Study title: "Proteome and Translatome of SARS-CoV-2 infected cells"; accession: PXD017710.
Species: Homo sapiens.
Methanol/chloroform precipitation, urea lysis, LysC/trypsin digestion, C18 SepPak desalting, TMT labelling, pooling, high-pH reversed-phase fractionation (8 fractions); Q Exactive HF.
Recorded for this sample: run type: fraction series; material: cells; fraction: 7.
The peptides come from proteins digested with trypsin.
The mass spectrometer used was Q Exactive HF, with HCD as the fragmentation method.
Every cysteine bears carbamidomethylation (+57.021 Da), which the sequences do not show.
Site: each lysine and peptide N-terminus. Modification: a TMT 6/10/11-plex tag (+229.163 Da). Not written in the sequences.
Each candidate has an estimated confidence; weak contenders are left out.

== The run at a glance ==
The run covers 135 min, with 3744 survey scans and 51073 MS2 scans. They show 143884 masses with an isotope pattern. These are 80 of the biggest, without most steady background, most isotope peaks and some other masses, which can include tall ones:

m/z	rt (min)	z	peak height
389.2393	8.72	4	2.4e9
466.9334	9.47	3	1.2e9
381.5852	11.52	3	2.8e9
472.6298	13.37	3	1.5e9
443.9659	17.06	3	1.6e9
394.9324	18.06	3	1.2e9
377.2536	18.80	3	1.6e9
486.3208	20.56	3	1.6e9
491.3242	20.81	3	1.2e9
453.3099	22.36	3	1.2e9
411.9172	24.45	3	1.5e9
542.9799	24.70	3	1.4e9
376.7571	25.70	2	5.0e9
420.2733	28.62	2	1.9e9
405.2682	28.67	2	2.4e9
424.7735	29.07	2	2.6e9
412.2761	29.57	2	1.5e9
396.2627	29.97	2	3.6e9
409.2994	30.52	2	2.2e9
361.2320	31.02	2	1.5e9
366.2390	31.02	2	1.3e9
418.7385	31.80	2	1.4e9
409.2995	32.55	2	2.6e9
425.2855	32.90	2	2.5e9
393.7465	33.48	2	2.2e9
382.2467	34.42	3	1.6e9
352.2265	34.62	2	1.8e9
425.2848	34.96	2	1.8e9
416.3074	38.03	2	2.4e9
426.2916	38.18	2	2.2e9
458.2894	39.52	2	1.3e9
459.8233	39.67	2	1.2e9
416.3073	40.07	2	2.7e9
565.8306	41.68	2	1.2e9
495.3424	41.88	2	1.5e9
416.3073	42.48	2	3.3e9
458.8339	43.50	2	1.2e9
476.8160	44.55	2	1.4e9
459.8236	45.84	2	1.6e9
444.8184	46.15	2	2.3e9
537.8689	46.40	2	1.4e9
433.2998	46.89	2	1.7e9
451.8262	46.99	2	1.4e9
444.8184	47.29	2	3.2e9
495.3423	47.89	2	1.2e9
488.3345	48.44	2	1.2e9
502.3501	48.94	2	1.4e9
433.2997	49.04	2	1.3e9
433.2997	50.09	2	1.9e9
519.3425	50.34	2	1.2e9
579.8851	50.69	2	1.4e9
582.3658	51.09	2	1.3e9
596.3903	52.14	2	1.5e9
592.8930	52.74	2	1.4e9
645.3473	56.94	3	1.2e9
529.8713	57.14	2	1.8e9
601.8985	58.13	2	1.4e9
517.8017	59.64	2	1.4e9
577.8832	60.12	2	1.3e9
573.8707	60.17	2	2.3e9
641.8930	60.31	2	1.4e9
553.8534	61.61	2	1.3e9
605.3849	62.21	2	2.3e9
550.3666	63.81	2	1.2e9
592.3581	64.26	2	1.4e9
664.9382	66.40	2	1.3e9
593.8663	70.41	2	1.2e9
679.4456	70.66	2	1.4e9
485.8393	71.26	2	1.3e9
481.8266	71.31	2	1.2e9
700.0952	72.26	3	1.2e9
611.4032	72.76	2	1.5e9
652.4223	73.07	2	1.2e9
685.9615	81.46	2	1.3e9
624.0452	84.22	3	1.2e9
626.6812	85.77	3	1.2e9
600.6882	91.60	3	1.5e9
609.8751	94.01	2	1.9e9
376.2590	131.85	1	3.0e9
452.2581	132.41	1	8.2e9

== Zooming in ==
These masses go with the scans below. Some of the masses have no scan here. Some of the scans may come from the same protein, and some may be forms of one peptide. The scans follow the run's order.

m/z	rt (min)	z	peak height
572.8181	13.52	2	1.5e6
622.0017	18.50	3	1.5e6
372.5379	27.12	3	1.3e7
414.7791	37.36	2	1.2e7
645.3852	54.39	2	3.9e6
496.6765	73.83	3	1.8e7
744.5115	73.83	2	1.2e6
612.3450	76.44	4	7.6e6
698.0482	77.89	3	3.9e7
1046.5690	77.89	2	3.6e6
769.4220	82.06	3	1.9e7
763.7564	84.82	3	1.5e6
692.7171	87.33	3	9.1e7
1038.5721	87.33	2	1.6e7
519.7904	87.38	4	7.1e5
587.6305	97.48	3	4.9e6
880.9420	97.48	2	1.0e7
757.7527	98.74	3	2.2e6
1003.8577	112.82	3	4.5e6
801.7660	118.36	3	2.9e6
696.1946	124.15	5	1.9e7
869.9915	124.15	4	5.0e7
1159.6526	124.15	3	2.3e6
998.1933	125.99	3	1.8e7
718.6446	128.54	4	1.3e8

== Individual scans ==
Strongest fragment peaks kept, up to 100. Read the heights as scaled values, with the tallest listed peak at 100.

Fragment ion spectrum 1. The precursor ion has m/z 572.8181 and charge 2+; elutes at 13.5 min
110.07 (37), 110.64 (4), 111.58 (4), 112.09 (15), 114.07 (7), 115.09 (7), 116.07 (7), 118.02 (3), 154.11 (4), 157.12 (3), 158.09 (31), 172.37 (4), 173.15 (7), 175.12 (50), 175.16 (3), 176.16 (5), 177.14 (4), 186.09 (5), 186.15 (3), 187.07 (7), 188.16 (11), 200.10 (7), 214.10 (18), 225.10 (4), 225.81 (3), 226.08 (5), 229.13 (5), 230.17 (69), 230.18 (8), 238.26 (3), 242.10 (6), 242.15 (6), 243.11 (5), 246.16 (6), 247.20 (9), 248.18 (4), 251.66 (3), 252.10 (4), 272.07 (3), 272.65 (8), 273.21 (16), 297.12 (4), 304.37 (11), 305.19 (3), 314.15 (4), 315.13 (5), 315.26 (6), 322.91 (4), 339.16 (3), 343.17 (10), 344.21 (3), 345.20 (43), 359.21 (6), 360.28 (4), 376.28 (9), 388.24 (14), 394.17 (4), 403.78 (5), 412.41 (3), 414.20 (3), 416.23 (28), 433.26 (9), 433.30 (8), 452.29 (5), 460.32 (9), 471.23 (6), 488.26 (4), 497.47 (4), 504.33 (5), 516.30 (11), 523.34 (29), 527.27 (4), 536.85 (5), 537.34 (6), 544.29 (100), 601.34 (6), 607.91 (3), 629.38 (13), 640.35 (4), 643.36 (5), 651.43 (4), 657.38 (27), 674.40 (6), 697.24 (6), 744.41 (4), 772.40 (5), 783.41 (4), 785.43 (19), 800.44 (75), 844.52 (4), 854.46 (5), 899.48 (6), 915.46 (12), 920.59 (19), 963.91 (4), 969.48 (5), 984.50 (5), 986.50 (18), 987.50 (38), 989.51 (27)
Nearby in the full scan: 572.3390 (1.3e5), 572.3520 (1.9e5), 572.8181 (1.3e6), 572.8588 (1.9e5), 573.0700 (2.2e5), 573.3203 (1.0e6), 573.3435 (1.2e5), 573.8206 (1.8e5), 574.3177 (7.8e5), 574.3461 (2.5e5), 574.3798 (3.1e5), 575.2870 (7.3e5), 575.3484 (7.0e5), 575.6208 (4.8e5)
Peptide call: DAQLQNAR, 0.99
From: Keratin, type I cytoskeletal 20 (KRT20, P35900) (or a close relative)
Fragment ions: 112.09 [R-NH3 immonium], 158.09 [y1-NH3], 175.12 [y1], 186.09 [internal-NA], 200.10 [internal-AQ], 229.13 [y2-NH3], 230.17 [tag ion], 242.15 [internal-QL], 243.11 [internal-QN], 246.16 [y2], 314.15 [internal-QNA], 343.17 [y3-NH3], 345.20 [b1], 388.24 [a2], 416.23 [b2], 471.23 [y4-NH3], 488.26 [y4], 516.30 [a3], 527.27 [b3-NH3], 544.29 [b3], 601.34 [y5], 629.38 [a4], 640.35 [b4-NH3], 657.38 [b4], 783.41 [y7-NH3], 785.43 [b5], 800.44 [y7], 899.48 [b6]

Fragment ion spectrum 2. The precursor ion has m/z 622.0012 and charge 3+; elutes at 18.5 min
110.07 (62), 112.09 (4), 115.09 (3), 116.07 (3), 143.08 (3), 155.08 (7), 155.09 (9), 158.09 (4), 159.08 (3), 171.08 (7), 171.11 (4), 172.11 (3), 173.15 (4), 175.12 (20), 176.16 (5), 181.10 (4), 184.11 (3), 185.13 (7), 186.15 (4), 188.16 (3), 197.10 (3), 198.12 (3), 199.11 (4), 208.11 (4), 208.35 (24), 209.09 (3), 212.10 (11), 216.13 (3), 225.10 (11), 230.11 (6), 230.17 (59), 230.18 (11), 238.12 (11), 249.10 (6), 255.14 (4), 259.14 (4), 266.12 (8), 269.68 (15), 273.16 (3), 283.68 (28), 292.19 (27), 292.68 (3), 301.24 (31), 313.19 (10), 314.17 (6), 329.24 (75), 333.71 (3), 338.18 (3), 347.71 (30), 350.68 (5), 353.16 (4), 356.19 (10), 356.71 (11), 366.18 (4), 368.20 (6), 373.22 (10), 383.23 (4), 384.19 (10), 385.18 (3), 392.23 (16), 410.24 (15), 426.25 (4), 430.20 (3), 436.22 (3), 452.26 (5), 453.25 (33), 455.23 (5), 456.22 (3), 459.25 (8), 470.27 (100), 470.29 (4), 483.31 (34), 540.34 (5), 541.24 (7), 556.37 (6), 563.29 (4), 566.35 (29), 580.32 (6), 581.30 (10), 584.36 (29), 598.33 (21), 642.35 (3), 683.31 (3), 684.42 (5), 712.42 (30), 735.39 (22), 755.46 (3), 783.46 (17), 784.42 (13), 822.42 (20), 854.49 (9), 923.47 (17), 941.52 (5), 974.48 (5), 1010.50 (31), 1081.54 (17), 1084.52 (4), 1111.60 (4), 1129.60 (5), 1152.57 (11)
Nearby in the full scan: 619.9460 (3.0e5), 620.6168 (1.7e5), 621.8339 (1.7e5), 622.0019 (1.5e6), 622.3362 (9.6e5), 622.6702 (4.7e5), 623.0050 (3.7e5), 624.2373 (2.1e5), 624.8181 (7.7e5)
Peptide call: VPGTQAASTSHQPPTR, 0.99
From: NEDD4-binding protein 1 (N4BP1, O75113)
Fragment ions: 110.07 [H immonium], 112.09 [R-NH3 immonium], 115.09 [internal-AA-CO], 143.08 [internal-AA], 155.08 [internal-PG], 158.09 [y1-NH3], 159.08 [internal-GT], 171.11 [internal-PT-CO], 175.12 [y1], 181.10 [internal-PT-H2O], 197.10 [internal-SH-CO], 199.11 [internal-PT], 212.10 [internal-TQ-H2O], 225.10 [internal-SH], 230.11 [internal-TQ], 230.17 [tag ion], 259.14 [y2-NH3], 266.12 [internal-HQ], 301.24 [a1], 329.24 [b1], 353.16 [internal-SHQ], 356.19 [y3-NH3], 368.20 [y6^2+], 373.22 [y3], 384.19 [internal-PGTQ], 452.26 [y4-H2O], 453.25 [y4-NH3], 455.23 [internal-PGTQA], 470.27 [y4], 483.31 [b3], 556.37 [a4], 566.35 [b4-H2O], 580.32 [y5-H2O], 581.30 [y5-NH3], 584.36 [b4], 598.33 [y5], 684.42 [a5], 712.42 [b5], 735.39 [y6], 755.46 [a6], 783.46 [b6], 822.42 [y7], 854.49 [b7], 923.47 [y8], 941.52 [b8], 1010.50 [y9], 1081.54 [y10], 1111.60 [b10-H2O], 1129.60 [b10], 1152.57 [y11]

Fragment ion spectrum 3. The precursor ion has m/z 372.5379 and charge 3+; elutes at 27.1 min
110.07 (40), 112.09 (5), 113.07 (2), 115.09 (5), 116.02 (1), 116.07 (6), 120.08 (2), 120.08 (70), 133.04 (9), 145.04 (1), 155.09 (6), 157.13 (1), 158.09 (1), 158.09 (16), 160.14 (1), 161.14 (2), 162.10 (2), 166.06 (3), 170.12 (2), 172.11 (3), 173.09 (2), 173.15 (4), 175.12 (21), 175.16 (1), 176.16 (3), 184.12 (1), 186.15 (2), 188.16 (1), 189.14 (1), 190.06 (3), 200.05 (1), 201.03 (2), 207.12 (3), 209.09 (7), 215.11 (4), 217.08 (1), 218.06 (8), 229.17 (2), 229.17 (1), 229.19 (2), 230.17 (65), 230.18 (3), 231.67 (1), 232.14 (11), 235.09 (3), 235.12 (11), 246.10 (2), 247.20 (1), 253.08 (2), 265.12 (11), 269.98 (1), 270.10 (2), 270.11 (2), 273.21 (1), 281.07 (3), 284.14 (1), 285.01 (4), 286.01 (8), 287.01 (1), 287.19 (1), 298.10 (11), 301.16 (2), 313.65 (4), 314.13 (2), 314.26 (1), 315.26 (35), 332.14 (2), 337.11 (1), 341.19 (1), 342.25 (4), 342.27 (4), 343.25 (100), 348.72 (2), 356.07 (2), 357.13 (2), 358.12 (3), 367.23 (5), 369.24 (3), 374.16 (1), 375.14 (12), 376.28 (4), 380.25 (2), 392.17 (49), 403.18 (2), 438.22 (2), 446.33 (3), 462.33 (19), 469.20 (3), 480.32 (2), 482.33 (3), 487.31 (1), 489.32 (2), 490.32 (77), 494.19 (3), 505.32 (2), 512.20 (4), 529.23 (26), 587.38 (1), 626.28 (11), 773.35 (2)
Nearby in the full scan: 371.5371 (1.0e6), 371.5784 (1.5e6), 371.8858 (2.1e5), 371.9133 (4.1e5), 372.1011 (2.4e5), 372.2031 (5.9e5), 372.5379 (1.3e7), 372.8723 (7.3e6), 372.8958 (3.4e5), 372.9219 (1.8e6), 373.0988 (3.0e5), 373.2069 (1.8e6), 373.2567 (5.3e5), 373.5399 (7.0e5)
Peptide call: LFPHCGR, 0.50 / IFPHCGR, 0.50
From: Ferredoxin-fold anticodon-binding domain-containing protein 1 (FDXACB1, Q9BRP7) (or a close relative)
Fragment ions under the best match: 110.07 [H immonium], 112.09 [R-NH3 immonium], 120.08 [F immonium], 133.04 [C(cam) immonium], 158.09 [y1-NH3], 175.12 [y1], 190.06 [internal-CG-CO], 207.12 [internal-PH-CO], 215.11 [y2-NH3], 218.06 [internal-CG], 230.17 [tag ion], 232.14 [y2], 235.12 [internal-PH], 265.12 [y4^2+], 270.10 [internal-HC-CO], 298.10 [internal-HC], 313.65 [y5^2+], 315.26 [a1], 343.25 [b1], 374.16 [y3-H2O], 375.14 [y3-NH3], 392.17 [y3], 462.33 [a2], 490.32 [b2], 512.20 [y4-NH3], 529.23 [y4], 587.38 [b3], 626.28 [y5], 773.35 [y6]

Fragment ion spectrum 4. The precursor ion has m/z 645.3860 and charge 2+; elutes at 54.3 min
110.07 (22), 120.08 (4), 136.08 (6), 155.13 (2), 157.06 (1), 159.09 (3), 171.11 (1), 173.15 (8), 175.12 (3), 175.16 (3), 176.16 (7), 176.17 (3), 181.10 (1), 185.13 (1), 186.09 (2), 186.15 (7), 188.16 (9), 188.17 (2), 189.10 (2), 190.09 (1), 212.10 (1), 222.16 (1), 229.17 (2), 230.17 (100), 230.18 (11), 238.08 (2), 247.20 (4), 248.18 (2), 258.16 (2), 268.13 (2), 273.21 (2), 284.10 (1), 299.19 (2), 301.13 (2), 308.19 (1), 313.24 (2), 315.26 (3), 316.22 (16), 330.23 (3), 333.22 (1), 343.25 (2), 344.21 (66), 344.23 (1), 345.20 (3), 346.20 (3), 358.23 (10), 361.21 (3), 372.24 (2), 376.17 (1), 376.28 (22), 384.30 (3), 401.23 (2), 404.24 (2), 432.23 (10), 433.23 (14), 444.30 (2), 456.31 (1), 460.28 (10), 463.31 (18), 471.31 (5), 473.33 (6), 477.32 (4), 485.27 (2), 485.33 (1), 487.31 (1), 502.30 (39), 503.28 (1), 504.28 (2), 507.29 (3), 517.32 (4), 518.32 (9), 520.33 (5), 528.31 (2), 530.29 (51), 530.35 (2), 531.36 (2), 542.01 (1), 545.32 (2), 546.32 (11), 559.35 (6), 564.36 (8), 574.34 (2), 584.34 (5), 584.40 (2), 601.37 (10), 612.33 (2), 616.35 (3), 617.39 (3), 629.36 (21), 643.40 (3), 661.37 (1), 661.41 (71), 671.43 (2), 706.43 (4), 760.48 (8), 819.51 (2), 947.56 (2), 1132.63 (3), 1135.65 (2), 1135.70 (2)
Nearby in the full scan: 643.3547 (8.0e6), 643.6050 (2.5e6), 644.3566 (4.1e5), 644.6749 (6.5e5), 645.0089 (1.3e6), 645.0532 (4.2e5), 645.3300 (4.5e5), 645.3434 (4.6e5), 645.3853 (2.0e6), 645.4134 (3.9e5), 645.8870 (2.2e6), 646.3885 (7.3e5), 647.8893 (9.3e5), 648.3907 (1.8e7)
Peptide call: NWVPTSK, 0.99
From: Homer protein homolog 1 (HOMER1, Q86YM7)
Fragment ions: 159.09 [W immonium], 230.17 [tag ion], 316.22 [a1], 344.21 [b1], 376.28 [y1], 463.31 [y2], 502.30 [a2], 530.29 [b2], 564.36 [y3], 601.37 [a3], 612.33 [b3-NH3], 629.36 [b3], 643.40 [y4-H2O], 661.41 [y4], 760.48 [y5]

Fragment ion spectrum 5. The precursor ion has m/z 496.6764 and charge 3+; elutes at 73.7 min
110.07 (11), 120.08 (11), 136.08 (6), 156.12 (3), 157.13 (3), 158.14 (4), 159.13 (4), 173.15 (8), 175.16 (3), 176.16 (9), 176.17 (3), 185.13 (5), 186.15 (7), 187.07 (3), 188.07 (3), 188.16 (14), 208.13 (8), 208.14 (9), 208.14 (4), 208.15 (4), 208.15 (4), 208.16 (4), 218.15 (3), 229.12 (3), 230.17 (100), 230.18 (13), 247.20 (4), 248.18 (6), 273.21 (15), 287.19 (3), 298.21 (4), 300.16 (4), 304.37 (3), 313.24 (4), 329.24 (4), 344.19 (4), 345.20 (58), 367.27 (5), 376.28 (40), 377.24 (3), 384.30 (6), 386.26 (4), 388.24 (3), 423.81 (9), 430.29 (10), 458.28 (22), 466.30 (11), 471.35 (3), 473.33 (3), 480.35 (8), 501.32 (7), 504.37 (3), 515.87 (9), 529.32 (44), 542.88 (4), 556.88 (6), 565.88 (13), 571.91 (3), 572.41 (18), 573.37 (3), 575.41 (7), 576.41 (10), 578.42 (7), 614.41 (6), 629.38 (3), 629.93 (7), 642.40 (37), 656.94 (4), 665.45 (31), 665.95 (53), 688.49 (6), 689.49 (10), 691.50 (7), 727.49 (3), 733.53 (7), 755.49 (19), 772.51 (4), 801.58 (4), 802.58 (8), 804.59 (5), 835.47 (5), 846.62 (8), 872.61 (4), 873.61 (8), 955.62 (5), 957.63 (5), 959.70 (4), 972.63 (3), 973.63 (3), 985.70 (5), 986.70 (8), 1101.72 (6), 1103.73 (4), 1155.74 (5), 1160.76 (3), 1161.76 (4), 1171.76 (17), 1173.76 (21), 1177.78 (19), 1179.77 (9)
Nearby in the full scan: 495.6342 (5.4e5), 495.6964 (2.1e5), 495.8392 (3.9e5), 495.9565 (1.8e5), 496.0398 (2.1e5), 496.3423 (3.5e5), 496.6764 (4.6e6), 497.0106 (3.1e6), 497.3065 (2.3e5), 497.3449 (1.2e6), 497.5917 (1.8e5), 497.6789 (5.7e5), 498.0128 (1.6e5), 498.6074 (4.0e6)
Peptide call: DLALLKK, 0.99
From: Keratin, type I cytoskeletal 20 (KRT20, P35900) (or a close relative)
Fragment ions: 230.17 [tag ion], 298.21 [internal-LAL], 345.20 [b1], 367.27 [y2^2+], 376.28 [y1], 423.81 [y3^2+], 430.29 [a2], 458.28 [b2], 480.35 [y4^2+], 501.32 [a3], 515.87 [y5^2+], 529.32 [b3], 556.88 [b6^2+], 572.41 [y6^2+], 614.41 [a4], 642.40 [b4], 727.49 [a5], 733.53 [y2], 755.49 [b5], 846.62 [y3], 959.70 [y4]

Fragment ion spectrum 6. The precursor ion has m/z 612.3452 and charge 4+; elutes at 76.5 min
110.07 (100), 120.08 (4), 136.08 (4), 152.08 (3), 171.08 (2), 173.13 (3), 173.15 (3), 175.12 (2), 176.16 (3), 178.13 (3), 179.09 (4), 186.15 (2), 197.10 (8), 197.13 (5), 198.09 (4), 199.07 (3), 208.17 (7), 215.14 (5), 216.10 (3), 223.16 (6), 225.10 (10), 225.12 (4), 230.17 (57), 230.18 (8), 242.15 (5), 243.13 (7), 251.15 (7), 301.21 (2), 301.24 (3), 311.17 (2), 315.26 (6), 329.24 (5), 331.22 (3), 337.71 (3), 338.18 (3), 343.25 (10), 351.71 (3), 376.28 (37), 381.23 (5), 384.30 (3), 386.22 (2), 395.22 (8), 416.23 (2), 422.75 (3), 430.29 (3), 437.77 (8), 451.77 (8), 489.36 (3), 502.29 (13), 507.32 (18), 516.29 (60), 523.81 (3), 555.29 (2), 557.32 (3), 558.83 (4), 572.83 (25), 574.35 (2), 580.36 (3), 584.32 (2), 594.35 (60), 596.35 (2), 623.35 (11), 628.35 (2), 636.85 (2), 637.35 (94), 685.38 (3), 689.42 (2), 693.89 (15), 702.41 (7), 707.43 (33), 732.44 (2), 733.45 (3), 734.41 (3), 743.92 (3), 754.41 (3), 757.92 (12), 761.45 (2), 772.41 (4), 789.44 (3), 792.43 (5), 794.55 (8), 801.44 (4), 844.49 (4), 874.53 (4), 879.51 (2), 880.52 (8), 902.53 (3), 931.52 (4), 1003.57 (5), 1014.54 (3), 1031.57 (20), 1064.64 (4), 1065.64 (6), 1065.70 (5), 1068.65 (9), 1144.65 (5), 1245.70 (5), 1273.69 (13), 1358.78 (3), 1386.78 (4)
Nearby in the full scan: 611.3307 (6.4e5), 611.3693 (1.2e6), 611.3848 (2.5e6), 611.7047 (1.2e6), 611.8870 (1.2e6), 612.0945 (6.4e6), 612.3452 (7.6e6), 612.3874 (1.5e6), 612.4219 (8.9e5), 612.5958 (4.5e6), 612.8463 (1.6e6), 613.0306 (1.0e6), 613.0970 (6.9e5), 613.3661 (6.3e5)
Peptide call: RTSQSLEIELQSHLSMK isolated at M+1, 0.99
From: Keratin, type I cytoskeletal 20 (KRT20, P35900) (or a close relative)
Fragment ions: 110.07 [H immonium], 197.10 [internal-SH-CO], 198.09 [internal-SQ-H2O], 215.14 [internal-LE-CO], 216.10 [internal-SQ], 223.16 [internal-HL-CO], 225.10 [internal-SH], 225.12 [internal-LE-H2O], 230.17 [tag ion], 242.15 [internal-LQ], 243.13 [internal-LE], 251.15 [internal-HL], 338.18 [internal-SHL], 351.71 [b4^2+], 376.28 [y1], 386.22 [b5-H2O^2+], 395.22 [b5^2+], 422.75 [y5^2+], 451.77 [b6^2+], 507.32 [y2], 516.29 [b7^2+], 557.32 [b3-NH3], 572.83 [b8^2+], 574.35 [b3], 594.35 [y3], 628.35 [b9-H2O^2+], 637.35 [b9^2+], 685.38 [b4-NH3], 689.42 [y4-H2O], 693.89 [b10^2+], 702.41 [b4], 707.43 [y4], 757.92 [b11^2+], 761.45 [a5], 772.41 [y11^2+], 789.44 [b5], 792.43 [b12-H2O^2+], 801.44 [b12^2+], 844.49 [y5], 874.53 [a6], 902.53 [b6], 931.52 [y6], 1003.57 [a7], 1014.54 [b7-NH3], 1031.57 [b7], 1144.65 [b8], 1245.70 [a9], 1273.69 [b9], 1358.78 [a10], 1386.78 [b10]

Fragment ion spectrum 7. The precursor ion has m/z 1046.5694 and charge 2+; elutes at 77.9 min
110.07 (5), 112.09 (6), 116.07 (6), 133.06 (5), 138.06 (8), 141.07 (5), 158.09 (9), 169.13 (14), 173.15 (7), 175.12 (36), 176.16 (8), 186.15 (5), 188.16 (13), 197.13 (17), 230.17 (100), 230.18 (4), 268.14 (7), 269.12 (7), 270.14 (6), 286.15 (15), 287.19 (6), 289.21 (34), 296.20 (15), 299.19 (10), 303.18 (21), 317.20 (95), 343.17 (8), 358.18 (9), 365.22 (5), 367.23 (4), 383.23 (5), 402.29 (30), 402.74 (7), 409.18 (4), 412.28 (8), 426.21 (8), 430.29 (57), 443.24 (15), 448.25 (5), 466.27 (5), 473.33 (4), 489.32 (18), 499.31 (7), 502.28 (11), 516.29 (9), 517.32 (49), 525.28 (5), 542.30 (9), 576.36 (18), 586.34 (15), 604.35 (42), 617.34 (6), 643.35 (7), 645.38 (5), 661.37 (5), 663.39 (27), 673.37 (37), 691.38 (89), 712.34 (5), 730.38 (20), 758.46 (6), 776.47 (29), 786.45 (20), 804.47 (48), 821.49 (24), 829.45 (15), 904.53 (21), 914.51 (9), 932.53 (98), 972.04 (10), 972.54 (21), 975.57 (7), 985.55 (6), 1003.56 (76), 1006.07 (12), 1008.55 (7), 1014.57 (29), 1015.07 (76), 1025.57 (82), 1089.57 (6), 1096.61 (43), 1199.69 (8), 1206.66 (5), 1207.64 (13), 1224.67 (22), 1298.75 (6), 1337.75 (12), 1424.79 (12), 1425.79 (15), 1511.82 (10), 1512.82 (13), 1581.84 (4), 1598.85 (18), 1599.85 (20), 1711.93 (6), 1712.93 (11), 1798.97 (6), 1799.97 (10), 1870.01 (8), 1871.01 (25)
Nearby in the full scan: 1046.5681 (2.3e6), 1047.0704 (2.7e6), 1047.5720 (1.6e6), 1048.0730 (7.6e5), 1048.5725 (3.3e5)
Peptide call: SLSSSLQAPVVSTVGM(+15.99)QR, 0.99
From: Keratin, type I cytoskeletal 20 (KRT20, P35900) (or a close relative)
Fragment ions: 112.09 [R-NH3 immonium], 158.09 [y1-NH3], 169.13 [internal-PV-CO], 175.12 [y1], 197.13 [internal-PV], 230.17 [tag ion], 286.15 [y2-NH3], 289.21 [a1], 296.20 [internal-PVV], 303.18 [y2], 317.20 [b1], 367.23 [internal-APVV], 383.23 [internal-PVVS], 402.29 [a2], 412.28 [b2-H2O], 430.29 [b2], 443.24 [y4-CH4SO], 489.32 [a3], 499.31 [b3-H2O], 517.32 [b3], 542.30 [y5-CH4SO], 576.36 [a4], 586.34 [b4-H2O], 604.35 [b4], 643.35 [y6-CH4SO], 663.39 [a5], 673.37 [b5-H2O], 691.38 [b5], 730.38 [y7-CH4SO], 776.47 [a6], 786.45 [b6-H2O], 804.47 [b6], 829.45 [y8-CH4SO], 904.53 [a7], 914.51 [b7-H2O], 932.53 [b7], 975.57 [a8], 985.55 [b8-H2O], 1003.56 [b8], 1014.57 [parent-CH4SO^2+], 1025.57 [y10-CH4SO], 1089.57 [y10], 1096.61 [y11-CH4SO], 1199.69 [b10], 1224.67 [y12-CH4SO], 1298.75 [b11], 1337.75 [y13-CH4SO], 1424.79 [y14-CH4SO], 1425.79 [y14-CH4SO 13C], 1511.82 [y15-CH4SO], 1512.82 [y15-CH4SO 13C], 1598.85 [y16-CH4SO], 1599.85 [y16-CH4SO 13C], 1711.93 [y17-CH4SO], 1712.93 [y17-CH4SO 13C]

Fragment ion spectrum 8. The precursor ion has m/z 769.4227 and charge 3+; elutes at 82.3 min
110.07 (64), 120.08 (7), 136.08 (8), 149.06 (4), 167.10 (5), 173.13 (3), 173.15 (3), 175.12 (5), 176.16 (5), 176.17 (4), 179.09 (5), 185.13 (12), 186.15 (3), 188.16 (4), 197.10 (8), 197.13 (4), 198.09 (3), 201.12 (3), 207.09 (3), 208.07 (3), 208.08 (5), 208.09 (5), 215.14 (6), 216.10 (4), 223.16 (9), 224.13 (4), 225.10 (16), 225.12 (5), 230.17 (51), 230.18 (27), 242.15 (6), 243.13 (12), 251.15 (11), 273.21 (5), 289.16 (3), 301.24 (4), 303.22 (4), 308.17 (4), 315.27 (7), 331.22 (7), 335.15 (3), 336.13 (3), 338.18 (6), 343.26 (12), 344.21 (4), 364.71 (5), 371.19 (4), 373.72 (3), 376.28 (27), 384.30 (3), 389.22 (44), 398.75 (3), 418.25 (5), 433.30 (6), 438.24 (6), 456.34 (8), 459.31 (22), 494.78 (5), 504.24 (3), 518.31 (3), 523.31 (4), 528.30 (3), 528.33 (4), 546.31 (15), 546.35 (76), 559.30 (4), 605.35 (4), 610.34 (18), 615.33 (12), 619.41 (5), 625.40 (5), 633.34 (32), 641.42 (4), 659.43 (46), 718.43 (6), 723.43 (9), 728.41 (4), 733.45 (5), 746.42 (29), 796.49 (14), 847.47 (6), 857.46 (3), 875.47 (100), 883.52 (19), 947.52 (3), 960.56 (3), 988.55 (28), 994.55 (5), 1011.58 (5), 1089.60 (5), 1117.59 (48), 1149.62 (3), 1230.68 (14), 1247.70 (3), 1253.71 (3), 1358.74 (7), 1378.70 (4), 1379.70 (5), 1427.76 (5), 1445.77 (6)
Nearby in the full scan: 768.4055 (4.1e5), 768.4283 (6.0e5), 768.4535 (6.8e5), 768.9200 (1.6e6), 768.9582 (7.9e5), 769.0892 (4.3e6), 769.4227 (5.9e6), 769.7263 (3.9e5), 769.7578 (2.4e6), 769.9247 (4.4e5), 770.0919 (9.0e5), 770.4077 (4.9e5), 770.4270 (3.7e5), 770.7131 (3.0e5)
Peptide call: TSQSLEIELQSHLSM(+15.99)K isolated at M+1, 0.99
From: Keratin, type I cytoskeletal 20 (KRT20, P35900) (or a close relative)
Fragment ions: 110.07 [H immonium], 173.13 [internal-SL-CO], 197.10 [internal-SH-CO], 198.09 [internal-SQ-H2O], 201.12 [internal-SL], 207.09 [internal-SH-H2O], 215.14 [internal-LE-CO], 216.10 [internal-SQ], 223.16 [internal-HL-CO], 225.10 [internal-SH], 225.12 [internal-LE-H2O], 230.17 [tag ion], 242.15 [internal-LQ], 243.13 [internal-LE], 251.15 [internal-HL], 303.22 [a1], 331.22 [b1], 338.18 [internal-SHL], 371.19 [internal-ELQ], 376.28 [y1], 418.25 [b2], 459.31 [y2-CH4SO], 518.31 [a3], 523.31 [y2], 528.30 [b3-H2O], 546.31 [b3], 546.35 [y3-CH4SO], 605.35 [a4], 610.34 [y3], 615.33 [b4-H2O], 633.34 [b4], 659.43 [y4-CH4SO], 718.43 [a5], 723.43 [y4], 728.41 [b5-H2O], 746.42 [b5], 796.49 [y5-CH4SO], 847.47 [a6], 857.46 [b6-H2O], 875.47 [b6], 883.52 [y6-CH4SO], 947.52 [y6], 960.56 [a7], 988.55 [b7], 1011.58 [y7-CH4SO], 1089.60 [a8], 1117.59 [b8], 1230.68 [b9], 1253.71 [y9-CH4SO], 1358.74 [b10], 1427.76 [b11-H2O], 1445.77 [b11]

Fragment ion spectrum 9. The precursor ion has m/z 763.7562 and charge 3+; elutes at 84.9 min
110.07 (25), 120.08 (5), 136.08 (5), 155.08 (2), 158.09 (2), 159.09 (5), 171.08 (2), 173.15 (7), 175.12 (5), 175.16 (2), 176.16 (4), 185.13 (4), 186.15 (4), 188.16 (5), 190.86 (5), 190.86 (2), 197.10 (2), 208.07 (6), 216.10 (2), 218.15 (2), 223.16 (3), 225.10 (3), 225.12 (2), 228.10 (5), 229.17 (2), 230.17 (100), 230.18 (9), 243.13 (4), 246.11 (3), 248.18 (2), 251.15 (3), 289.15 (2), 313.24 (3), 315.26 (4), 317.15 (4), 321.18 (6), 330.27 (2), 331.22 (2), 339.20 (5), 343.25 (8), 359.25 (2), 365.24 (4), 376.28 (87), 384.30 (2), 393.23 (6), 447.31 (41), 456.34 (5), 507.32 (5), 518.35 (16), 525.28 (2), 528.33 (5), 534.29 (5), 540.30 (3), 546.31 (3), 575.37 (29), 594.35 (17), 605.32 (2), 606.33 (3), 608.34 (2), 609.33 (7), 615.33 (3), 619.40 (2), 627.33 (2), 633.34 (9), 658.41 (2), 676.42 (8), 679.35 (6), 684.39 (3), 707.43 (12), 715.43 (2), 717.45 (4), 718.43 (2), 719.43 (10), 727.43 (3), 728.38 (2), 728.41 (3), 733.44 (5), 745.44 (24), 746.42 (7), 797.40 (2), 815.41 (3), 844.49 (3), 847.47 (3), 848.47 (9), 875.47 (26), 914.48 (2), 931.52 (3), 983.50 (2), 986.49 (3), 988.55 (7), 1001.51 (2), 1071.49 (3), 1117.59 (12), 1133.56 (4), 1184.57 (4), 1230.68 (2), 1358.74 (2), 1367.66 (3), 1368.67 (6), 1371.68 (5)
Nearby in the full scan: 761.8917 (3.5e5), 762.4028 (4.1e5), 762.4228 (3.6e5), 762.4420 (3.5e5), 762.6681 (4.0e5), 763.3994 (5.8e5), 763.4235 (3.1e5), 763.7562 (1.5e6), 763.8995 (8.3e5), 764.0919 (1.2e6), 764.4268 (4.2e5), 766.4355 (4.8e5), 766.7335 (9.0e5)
Peptide call: TSQSLEIELQSHLSMK, 0.99
From: Keratin, type I cytoskeletal 20 (KRT20, P35900) (or a close relative)
Fragment ions: 110.07 [H immonium], 230.17 [tag ion], 331.22 [b1], 359.25 [y1-NH3], 376.28 [y1], 507.32 [y2], 546.31 [b3], 594.35 [y3], 615.33 [b4-H2O], 633.34 [b4], 707.43 [y4], 718.43 [a5], 728.41 [b5-H2O], 746.42 [b5], 844.49 [y5], 847.47 [a6], 875.47 [b6], 931.52 [y6], 988.55 [b7], 1117.59 [b8], 1230.68 [b9], 1358.74 [b10]

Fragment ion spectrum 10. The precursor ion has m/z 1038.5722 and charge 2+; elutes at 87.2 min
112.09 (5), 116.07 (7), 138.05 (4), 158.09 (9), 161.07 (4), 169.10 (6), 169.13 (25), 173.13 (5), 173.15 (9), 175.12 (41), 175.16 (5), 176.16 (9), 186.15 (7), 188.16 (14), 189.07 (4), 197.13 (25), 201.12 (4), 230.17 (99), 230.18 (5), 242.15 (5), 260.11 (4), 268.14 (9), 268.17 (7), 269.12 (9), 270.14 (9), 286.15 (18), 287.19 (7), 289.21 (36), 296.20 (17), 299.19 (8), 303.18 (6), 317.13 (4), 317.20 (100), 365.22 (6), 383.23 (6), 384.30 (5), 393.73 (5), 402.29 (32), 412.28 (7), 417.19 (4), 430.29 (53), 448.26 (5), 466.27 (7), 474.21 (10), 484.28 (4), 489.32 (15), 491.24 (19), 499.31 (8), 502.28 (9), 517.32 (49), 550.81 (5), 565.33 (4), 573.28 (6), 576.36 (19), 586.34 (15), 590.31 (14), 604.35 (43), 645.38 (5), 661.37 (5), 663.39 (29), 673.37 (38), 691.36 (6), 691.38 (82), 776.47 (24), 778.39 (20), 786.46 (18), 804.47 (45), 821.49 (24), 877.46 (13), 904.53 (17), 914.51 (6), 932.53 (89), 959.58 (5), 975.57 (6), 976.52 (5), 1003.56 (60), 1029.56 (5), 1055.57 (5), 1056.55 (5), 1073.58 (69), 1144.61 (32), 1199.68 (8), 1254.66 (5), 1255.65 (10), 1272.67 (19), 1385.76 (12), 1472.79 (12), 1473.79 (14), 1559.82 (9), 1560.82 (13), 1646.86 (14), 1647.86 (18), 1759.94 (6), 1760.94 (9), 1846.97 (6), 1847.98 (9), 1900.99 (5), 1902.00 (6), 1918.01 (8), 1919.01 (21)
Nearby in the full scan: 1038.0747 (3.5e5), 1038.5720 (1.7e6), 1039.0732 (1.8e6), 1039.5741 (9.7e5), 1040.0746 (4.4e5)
Against scan 7, this peptide measures about 15.99 Da lighter. Recurring here: scan 7's b4, b5, b6, b7, b8, b10, y1 and y2. Moved by the same mass: that scan's y10 to 1073.58.
Peptide call: SLSSSLQAPVVSTVGMQR, 0.99
From: Keratin, type I cytoskeletal 20 (KRT20, P35900) (or a close relative)
Fragment ions: 112.09 [R-NH3 immonium], 158.09 [y1-NH3], 161.07 [internal-GM-CO], 169.10 [internal-AP], 169.13 [internal-PV-CO], 173.13 [internal-LS-CO], 175.12 [y1], 189.07 [internal-GM], 197.13 [internal-PV], 201.12 [internal-LS], 230.17 [tag ion], 242.15 [internal-LQ], 260.11 [internal-MQ], 268.17 [internal-APV], 286.15 [y2-NH3], 289.21 [a1], 296.20 [internal-PVV], 303.18 [y2], 317.13 [internal-GMQ], 317.20 [b1], 383.23 [internal-PVVS], 402.29 [a2], 412.28 [b2-H2O], 417.19 [y3-NH3], 430.29 [b2], 474.21 [y4-NH3], 484.28 [internal-PVVST], 489.32 [a3], 491.24 [y4], 499.31 [b3-H2O], 517.32 [b3], 573.28 [y5-NH3], 576.36 [a4], 586.34 [b4-H2O], 590.31 [y5], 604.35 [b4], 663.39 [a5], 673.37 [b5-H2O], 691.36 [y6], 691.38 [b5], 776.47 [a6], 778.39 [y7], 786.46 [b6-H2O], 804.47 [b6], 877.46 [y8], 904.53 [a7], 914.51 [b7-H2O], 932.53 [b7], 975.57 [a8], 976.52 [y9], 1003.56 [b8], 1029.56 [parent-H2O^2+], 1055.57 [y10-H2O], 1056.55 [y10-NH3], 1073.58 [y10], 1144.61 [y11], 1199.68 [b10], 1254.66 [y12-H2O], 1255.65 [y12-NH3], 1272.67 [y12], 1472.79 [y14], 1473.79 [y14 13C], 1559.82 [y15], 1560.82 [y15 13C], 1646.86 [y16], 1647.86 [y16 13C], 1759.94 [y17], 1760.94 [y17 13C]

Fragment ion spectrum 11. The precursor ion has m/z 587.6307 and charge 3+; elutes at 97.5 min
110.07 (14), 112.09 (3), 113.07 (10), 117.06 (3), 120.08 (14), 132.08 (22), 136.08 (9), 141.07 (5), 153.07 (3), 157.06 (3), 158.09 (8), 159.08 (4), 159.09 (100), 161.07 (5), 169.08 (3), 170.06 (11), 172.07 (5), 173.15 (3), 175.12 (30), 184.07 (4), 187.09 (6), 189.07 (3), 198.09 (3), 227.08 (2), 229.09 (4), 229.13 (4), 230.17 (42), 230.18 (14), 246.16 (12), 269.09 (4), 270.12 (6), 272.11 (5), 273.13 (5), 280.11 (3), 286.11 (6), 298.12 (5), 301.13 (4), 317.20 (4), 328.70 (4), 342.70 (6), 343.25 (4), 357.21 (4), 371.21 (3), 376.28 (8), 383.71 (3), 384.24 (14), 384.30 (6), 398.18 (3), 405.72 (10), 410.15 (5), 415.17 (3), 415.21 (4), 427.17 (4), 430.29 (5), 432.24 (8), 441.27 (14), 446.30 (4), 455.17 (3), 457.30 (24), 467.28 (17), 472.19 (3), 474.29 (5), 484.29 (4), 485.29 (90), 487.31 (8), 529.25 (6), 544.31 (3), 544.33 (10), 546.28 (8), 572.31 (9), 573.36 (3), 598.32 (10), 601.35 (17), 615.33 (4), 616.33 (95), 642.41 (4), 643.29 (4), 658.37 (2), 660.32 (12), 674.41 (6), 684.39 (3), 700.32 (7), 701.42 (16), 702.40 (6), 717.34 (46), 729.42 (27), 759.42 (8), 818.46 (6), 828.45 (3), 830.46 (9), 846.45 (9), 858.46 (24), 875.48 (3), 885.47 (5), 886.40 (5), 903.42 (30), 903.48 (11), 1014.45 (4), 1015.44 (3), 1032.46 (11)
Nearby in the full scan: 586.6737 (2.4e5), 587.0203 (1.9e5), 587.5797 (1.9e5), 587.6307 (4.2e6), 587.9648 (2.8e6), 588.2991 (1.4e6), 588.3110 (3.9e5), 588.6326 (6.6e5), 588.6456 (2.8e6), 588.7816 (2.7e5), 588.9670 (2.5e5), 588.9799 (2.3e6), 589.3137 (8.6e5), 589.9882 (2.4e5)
Peptide call: PGTMIEWGNNWAR, 0.99
From: Protein NipSnap homolog 1 (NIPSNAP1, Q9BPW8)
Fragment ions: 112.09 [R-NH3 immonium], 141.07 [internal-GT-H2O], 158.09 [y1-NH3], 159.08 [internal-GT], 159.09 [W immonium], 172.07 [internal-GN], 175.12 [y1], 229.09 [internal-NN], 229.13 [y2-NH3], 230.17 [tag ion], 246.16 [y2], 273.13 [internal-NW-CO], 286.11 [internal-GNN], 301.13 [internal-NW], 384.24 [b2], 415.17 [internal-NNW], 415.21 [y3-NH3], 432.24 [y3], 457.30 [a3], 467.28 [b3-H2O], 472.19 [internal-WGNN], 485.29 [b3], 529.25 [y4-NH3], 546.28 [y4], 598.32 [b4-H2O], 616.33 [b4], 643.29 [y5-NH3], 660.32 [y5], 700.32 [y6-NH3], 701.42 [a5], 717.34 [y6], 729.42 [b5], 830.46 [a6], 858.46 [b6], 886.40 [y7-NH3], 903.42 [y7], 1014.45 [y8-H2O], 1015.44 [y8-NH3], 1032.46 [y8]

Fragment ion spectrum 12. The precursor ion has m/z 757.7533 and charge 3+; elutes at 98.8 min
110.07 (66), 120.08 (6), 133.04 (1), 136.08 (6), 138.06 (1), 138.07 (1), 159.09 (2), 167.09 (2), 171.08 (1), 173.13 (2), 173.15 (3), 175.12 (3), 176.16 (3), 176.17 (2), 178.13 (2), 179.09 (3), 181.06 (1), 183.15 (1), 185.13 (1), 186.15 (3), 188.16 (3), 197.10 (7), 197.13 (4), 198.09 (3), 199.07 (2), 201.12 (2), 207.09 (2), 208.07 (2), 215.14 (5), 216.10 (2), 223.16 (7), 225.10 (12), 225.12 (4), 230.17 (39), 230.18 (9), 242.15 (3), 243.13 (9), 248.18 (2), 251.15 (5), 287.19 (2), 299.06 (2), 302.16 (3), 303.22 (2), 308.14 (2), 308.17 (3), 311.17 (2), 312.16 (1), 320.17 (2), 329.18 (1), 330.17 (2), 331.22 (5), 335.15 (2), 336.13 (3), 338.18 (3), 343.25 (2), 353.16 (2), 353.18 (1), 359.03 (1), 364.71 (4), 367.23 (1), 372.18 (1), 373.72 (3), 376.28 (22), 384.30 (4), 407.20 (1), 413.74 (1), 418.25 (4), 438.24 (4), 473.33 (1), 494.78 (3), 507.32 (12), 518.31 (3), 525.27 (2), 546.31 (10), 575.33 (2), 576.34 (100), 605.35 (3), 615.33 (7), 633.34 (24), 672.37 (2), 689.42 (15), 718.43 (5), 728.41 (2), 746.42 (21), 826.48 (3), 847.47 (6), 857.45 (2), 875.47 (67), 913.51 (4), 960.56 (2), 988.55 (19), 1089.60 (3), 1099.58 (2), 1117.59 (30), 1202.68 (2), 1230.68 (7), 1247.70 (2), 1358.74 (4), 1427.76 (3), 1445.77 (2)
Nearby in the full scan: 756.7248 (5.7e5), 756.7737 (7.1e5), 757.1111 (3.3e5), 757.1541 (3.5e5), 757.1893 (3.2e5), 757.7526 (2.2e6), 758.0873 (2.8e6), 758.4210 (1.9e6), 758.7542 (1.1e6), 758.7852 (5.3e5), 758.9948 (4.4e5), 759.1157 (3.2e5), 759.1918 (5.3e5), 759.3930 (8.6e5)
Relative to scan 9, this peptide measures about 18.01 Da lighter. The peaks in common include scan 9's b5, b6, b7, b8, b9, b10, y1 and y2. Moved by the same mass: scan 9's y3 to 576.34, y4 to 689.42, y5 to 826.48, y6 to 913.51.
Peptide call: TSQSLEIELQSHLS(-18.01)MK, 0.90
From: Keratin, type I cytoskeletal 20 (KRT20, P35900) (or a close relative)
Fragment ions: 110.07 [H immonium], 173.13 [internal-SL-CO], 197.10 [internal-SH-CO], 198.09 [internal-SQ-H2O], 201.12 [internal-SL], 207.09 [internal-SH-H2O], 215.14 [internal-LE-CO], 216.10 [internal-SQ], 223.16 [internal-HL-CO], 225.10 [internal-SH], 225.12 [internal-LE-H2O], 230.17 [tag ion], 242.15 [internal-LQ], 243.13 [internal-LE], 251.15 [internal-HL], 302.16 [internal-HLS(-18.01)-H2O], 303.22 [a1], 311.17 [internal-QSL-H2O], 312.16 [internal-SLE-H2O], 320.17 [internal-HLS(-18.01)], 329.18 [internal-QSL], 330.17 [internal-SLE], 331.22 [b1], 335.15 [internal-QSH-H2O], 338.18 [internal-SHL], 353.16 [internal-QSH], 372.18 [internal-EIE], 376.28 [y1], 407.20 [internal-SHLS(-18.01)], 413.74 [y5^2+], 418.25 [b2], 507.32 [y2], 518.31 [a3], 546.31 [b3], 576.34 [y3], 605.35 [a4], 615.33 [b4-H2O], 633.34 [b4], 689.42 [y4], 718.43 [a5], 728.41 [b5-H2O], 746.42 [b5], 826.48 [y5], 847.47 [a6], 857.45 [b6-H2O], 875.47 [b6], 913.51 [y6], 960.56 [a7], 988.55 [b7], 1089.60 [a8], 1099.58 [b8-H2O], 1117.59 [b8], 1202.68 [a9], 1230.68 [b9], 1358.74 [b10], 1427.76 [b11-H2O], 1445.77 [b11]

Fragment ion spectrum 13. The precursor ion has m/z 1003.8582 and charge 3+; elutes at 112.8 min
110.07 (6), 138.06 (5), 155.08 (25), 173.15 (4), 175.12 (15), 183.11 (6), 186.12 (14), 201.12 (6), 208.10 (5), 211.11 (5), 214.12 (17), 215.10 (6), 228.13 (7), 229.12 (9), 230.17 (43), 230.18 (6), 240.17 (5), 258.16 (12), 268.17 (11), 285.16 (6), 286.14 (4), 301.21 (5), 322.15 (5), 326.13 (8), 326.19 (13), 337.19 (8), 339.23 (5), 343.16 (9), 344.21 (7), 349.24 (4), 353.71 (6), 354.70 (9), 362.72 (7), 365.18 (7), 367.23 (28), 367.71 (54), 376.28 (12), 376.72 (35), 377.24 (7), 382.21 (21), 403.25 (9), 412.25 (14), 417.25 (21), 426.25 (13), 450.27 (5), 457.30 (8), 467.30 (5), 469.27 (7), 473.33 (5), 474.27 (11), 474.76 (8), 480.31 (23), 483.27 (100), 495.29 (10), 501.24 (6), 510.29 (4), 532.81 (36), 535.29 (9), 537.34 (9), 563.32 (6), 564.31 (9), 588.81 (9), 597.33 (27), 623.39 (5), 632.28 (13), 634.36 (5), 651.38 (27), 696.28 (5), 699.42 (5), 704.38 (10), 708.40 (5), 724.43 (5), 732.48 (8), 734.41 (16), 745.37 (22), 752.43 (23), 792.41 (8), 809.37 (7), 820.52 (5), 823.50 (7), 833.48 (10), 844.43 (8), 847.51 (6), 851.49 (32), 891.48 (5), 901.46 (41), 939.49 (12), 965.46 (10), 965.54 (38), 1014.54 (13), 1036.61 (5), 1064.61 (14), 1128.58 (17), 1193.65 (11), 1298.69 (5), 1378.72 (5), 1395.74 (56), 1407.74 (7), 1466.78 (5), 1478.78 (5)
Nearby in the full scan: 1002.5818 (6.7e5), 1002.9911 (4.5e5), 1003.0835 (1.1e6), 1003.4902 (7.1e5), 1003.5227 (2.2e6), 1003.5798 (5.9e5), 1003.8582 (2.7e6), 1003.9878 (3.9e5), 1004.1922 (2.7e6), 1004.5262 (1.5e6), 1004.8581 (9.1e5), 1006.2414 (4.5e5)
Peptide call: HLGNTVNVEVDAAPGLNLGVIMNEM(+15.99)R isolated at M+1, 0.90 / HLGNTVNVEVDAAPGLNLGVIM(+15.99)NEMR isolated at M+1, 0.10
From: Keratin, type I cytoskeletal 20 (KRT20, P35900) (or a close relative)
Fragment ions under the best match: 110.07 [H immonium], 155.08 [internal-PG], 175.12 [y1], 183.11 [internal-TV-H2O], 186.12 [internal-VN-CO], 201.12 [internal-TV], 211.11 [internal-VE-H2O], 214.12 [internal-VN], 215.10 [internal-VD], 228.13 [internal-LN], 229.12 [internal-VE], 230.17 [tag ion], 258.16 [y2-CH4SO], 268.17 [internal-PGL], 285.16 [internal-LGN], 286.14 [internal-VDA], 322.15 [y2], 326.19 [b4^2+], 339.23 [a1], 343.16 [internal-NVE], 367.23 [b1], 367.71 [b5-H2O^2+], 376.72 [b5^2+], 382.21 [internal-PGLN], 417.25 [b6-H2O^2+], 426.25 [b6^2+], 474.27 [b7-H2O^2+], 474.76 [b7-NH3^2+], 480.31 [b2], 483.27 [b7^2+], 495.29 [internal-PGLNL], 501.24 [y4-CH4SO], 532.81 [b8^2+], 537.34 [b3], 588.81 [b9-NH3^2+], 597.33 [b9^2+], 623.39 [a4], 632.28 [y5-CH4SO], 634.36 [b4-NH3], 651.38 [b4], 696.28 [y5], 704.38 [b11^2+], 724.43 [a5], 734.41 [b5-H2O], 745.37 [y6-CH4SO], 752.43 [b5], 792.41 [y15-H2O^2+], 809.37 [y6], 823.50 [a6], 833.48 [b6-H2O], 844.43 [y7-CH4SO], 851.49 [b6], 901.46 [y8-CH4SO], 965.46 [y8], 965.54 [b7], 1014.54 [y9-CH4SO], 1036.61 [a8], 1064.61 [b8], 1128.58 [y10-CH4SO], 1193.65 [b9], 1298.69 [y12-CH4SO], 1395.74 [y13-CH4SO], 1407.74 [b11], 1466.78 [y14-CH4SO], 1478.78 [b12]

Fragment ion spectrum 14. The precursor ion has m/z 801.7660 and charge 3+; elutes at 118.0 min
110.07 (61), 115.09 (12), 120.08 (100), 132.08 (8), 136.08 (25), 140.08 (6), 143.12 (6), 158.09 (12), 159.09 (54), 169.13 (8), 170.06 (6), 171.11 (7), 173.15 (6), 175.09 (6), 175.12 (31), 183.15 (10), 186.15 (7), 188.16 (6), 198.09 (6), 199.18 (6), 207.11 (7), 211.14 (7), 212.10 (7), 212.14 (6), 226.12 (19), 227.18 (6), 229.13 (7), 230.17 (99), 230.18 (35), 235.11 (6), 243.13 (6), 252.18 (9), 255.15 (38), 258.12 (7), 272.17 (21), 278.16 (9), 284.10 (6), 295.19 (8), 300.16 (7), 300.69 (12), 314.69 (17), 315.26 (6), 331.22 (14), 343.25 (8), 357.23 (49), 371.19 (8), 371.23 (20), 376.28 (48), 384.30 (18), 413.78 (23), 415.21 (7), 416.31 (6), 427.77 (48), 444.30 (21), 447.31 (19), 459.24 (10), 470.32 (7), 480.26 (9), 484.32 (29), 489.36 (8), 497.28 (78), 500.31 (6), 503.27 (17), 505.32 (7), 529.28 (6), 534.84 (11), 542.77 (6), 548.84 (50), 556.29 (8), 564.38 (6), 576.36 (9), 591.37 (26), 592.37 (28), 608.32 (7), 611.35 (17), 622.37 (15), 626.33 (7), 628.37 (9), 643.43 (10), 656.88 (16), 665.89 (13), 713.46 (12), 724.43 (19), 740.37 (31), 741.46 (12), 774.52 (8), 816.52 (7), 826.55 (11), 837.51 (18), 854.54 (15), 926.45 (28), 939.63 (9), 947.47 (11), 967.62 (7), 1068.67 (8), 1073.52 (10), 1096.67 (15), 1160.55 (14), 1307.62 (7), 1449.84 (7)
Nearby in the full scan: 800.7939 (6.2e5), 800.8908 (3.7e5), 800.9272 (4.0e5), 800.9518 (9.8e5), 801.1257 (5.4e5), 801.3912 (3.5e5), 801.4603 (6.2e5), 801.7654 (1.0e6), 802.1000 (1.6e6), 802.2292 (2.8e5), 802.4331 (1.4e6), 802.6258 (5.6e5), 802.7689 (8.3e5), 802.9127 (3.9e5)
Peptide call: RNQLLLEFSFWNEPQPR, 0.99
From: Protein NipSnap homolog 1 (NIPSNAP1, Q9BPW8)
Fragment ions: 120.08 [F immonium], 158.09 [y1-NH3], 159.09 [W immonium], 175.12 [y1], 199.18 [internal-LL-CO], 207.11 [internal-FS-CO], 226.12 [internal-PQ], 227.18 [internal-LL], 230.17 [tag ion], 235.11 [internal-FS], 243.13 [internal-LE], 255.15 [y2-NH3], 272.17 [y2], 314.69 [b3^2+], 371.23 [b4^2+], 427.77 [b5^2+], 480.26 [y4-NH3], 484.32 [b6^2+], 497.28 [y4], 500.31 [b2], 548.84 [b7^2+], 608.32 [y5-H2O], 611.35 [b3-NH3], 622.37 [b8^2+], 626.33 [y5], 628.37 [b3], 656.88 [b9-H2O^2+], 665.89 [b9^2+], 713.46 [a4], 724.43 [b4-NH3], 740.37 [y6], 741.46 [b4], 826.55 [a5], 837.51 [b5-NH3], 854.54 [b5], 926.45 [y7], 939.63 [a6], 967.62 [b6], 1068.67 [a7], 1073.52 [y8], 1096.67 [b7], 1160.55 [y9], 1307.62 [y10]

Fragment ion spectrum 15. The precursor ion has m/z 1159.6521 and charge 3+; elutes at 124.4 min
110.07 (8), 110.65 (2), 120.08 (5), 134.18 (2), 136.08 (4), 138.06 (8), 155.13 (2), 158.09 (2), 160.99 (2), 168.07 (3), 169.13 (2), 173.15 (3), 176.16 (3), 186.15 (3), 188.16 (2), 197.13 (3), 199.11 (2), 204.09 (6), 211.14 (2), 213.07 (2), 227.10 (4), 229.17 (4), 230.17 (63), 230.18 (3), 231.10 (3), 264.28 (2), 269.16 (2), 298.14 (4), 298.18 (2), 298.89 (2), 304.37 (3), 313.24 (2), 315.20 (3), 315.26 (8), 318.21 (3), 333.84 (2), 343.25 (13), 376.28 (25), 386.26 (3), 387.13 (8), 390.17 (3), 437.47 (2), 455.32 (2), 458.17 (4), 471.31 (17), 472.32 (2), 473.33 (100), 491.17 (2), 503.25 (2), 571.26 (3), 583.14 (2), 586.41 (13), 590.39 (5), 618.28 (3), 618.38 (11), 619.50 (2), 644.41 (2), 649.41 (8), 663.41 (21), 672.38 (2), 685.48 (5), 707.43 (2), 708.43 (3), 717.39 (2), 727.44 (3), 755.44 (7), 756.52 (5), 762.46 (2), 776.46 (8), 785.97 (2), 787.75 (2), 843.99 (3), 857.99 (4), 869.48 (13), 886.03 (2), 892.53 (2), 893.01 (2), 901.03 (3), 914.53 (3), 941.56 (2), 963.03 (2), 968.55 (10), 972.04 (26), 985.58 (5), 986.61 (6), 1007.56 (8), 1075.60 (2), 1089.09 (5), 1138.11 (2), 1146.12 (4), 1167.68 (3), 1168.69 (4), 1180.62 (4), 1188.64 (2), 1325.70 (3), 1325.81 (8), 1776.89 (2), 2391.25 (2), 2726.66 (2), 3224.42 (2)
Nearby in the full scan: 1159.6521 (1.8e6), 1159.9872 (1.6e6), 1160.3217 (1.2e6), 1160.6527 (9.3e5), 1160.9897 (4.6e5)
Peptide call: IQFHNVKPEYLDAYNSLTEAVLPK, 0.99
From: Protein NipSnap homolog 1 (NIPSNAP1, Q9BPW8)
Fragment ions: 110.07 [H immonium], 120.08 [F immonium], 136.08 [Y immonium], 199.11 [internal-PE-CO], 211.14 [internal-LP], 227.10 [internal-PE], 230.17 [tag ion], 231.10 [internal-TE], 315.26 [a1], 343.25 [b1], 376.28 [y1], 390.17 [internal-PEY], 455.32 [y2-H2O], 471.31 [b2], 473.33 [y2], 503.25 [internal-PEYL], 586.41 [y3], 590.39 [a3], 618.28 [internal-PEYLD], 618.38 [b3], 663.41 [b7^2+], 685.48 [y4], 708.43 [internal-HNVK], 727.44 [a4], 755.44 [b4], 756.52 [y5], 776.46 [b9^2+], 857.99 [b10^2+], 869.48 [b5], 914.53 [b11^2+], 963.03 [b12-H2O^2+], 968.55 [b6], 972.04 [b12^2+], 986.61 [y7], 1007.56 [b13^2+], 1089.09 [b14^2+], 1146.12 [b15^2+], 1180.62 [b16-H2O^2+], 1325.81 [b7]

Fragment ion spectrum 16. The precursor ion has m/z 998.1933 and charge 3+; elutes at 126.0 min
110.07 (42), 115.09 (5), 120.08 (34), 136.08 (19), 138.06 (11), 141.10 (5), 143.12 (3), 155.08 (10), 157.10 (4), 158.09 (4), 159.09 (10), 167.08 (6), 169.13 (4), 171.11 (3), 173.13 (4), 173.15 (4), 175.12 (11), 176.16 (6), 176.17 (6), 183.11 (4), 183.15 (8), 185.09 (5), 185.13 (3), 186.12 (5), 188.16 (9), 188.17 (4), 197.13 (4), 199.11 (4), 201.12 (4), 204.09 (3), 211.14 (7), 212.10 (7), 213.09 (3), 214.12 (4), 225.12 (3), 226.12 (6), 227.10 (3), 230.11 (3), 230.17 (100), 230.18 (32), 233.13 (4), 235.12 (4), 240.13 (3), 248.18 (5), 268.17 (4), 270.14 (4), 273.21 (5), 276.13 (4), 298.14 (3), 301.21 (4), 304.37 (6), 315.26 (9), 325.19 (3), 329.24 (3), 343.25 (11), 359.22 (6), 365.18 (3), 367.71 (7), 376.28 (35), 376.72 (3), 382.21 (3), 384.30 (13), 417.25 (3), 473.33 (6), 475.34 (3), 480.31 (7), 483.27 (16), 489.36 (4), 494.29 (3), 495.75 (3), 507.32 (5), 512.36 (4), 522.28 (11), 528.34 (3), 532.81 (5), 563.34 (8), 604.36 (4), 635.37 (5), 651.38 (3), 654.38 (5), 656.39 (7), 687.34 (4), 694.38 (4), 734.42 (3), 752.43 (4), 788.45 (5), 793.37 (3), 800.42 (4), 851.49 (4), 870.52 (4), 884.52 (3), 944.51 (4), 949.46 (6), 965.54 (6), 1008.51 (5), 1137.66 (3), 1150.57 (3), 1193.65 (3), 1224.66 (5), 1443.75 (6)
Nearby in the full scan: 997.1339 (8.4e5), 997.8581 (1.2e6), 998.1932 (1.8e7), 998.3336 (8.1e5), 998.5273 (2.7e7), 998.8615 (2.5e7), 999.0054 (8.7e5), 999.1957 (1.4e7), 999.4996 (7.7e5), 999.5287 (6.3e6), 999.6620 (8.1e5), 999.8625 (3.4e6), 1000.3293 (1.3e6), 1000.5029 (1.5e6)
Peptide call: HLGNTVNVEVDAAPGLNLGVIMNEMR, 0.90
From: Keratin, type I cytoskeletal 20 (KRT20, P35900) (or a close relative)
Fragment ions: 110.07 [H immonium], 158.09 [y1-NH3], 175.12 [y1], 230.17 [tag ion], 367.71 [b5-H2O^2+], 376.72 [b5^2+], 417.25 [b6-H2O^2+], 480.31 [b2], 483.27 [b7^2+], 532.81 [b8^2+], 651.38 [b4], 734.42 [b5-H2O], 752.43 [b5], 793.37 [y6], 851.49 [b6], 949.46 [y8], 965.54 [b7], 1193.65 [b9], 1443.75 [y13]

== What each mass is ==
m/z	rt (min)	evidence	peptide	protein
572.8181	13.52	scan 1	DAQLQNAR	KRT20 (or a close relative)
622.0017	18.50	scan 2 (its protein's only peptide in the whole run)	VPGTQAASTSHQPPTR	N4BP1 (rests on one peptide)
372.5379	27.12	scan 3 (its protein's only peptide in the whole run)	LFPHCGR (I or L uncertain)	FDXACB1 (or a close relative) (rests on one peptide)
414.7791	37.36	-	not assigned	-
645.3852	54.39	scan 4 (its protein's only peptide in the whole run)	NWVPTSK	HOMER1 (rests on one peptide)
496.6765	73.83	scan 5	DLALLKK	KRT20 (or a close relative)
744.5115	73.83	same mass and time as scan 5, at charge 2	DLALLKK	KRT20 (or a close relative)
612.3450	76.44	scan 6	RTSQSLEIELQSHLSMK isolated at M+1	KRT20 (or a close relative)
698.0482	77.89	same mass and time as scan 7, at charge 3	SLSSSLQAPVVSTVGM(+15.99)QR	KRT20 (or a close relative)
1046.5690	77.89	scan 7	SLSSSLQAPVVSTVGM(+15.99)QR	KRT20 (or a close relative)
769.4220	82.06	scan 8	TSQSLEIELQSHLSM(+15.99)K isolated at M+1	KRT20 (or a close relative)
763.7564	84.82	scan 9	TSQSLEIELQSHLSMK	KRT20 (or a close relative)
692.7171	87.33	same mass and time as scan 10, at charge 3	SLSSSLQAPVVSTVGMQR	KRT20 (or a close relative)
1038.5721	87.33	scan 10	SLSSSLQAPVVSTVGMQR	KRT20 (or a close relative)
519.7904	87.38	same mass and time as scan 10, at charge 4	SLSSSLQAPVVSTVGMQR	KRT20 (or a close relative)
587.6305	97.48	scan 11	PGTMIEWGNNWAR	NIPSNAP1
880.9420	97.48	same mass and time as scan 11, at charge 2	PGTMIEWGNNWAR	NIPSNAP1
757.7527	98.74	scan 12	TSQSLEIELQSHLS(-18.01)MK	KRT20 (or a close relative)
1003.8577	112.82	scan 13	HLGNTVNVEVDAAPGLNLGVIMNEM(+15.99)R isolated at M+1 (site uncertain)	KRT20 (or a close relative)
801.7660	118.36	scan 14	RNQLLLEFSFWNEPQPR	NIPSNAP1
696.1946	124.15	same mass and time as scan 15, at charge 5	IQFHNVKPEYLDAYNSLTEAVLPK	NIPSNAP1
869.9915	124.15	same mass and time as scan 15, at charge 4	IQFHNVKPEYLDAYNSLTEAVLPK	NIPSNAP1
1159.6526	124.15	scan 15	IQFHNVKPEYLDAYNSLTEAVLPK	NIPSNAP1
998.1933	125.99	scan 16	HLGNTVNVEVDAAPGLNLGVIMNEMR	KRT20 (or a close relative)
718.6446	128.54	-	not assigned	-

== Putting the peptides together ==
- Scans 1, 5, 6, 7, 8, 9, 10, 12, 13 and 16: 6 peptides of Keratin, type I cytoskeletal 20 (KRT20, P35900). These scans cover residues 11-28, 133-140, 200-206, 218-243 and 291-307 of its 424 residues.
- Scans 11, 14 and 15: 3 peptides of Protein NipSnap homolog 1 (NIPSNAP1, Q9BPW8). These scans cover residues 74-97, 163-179 and 194-206 of its 284 residues.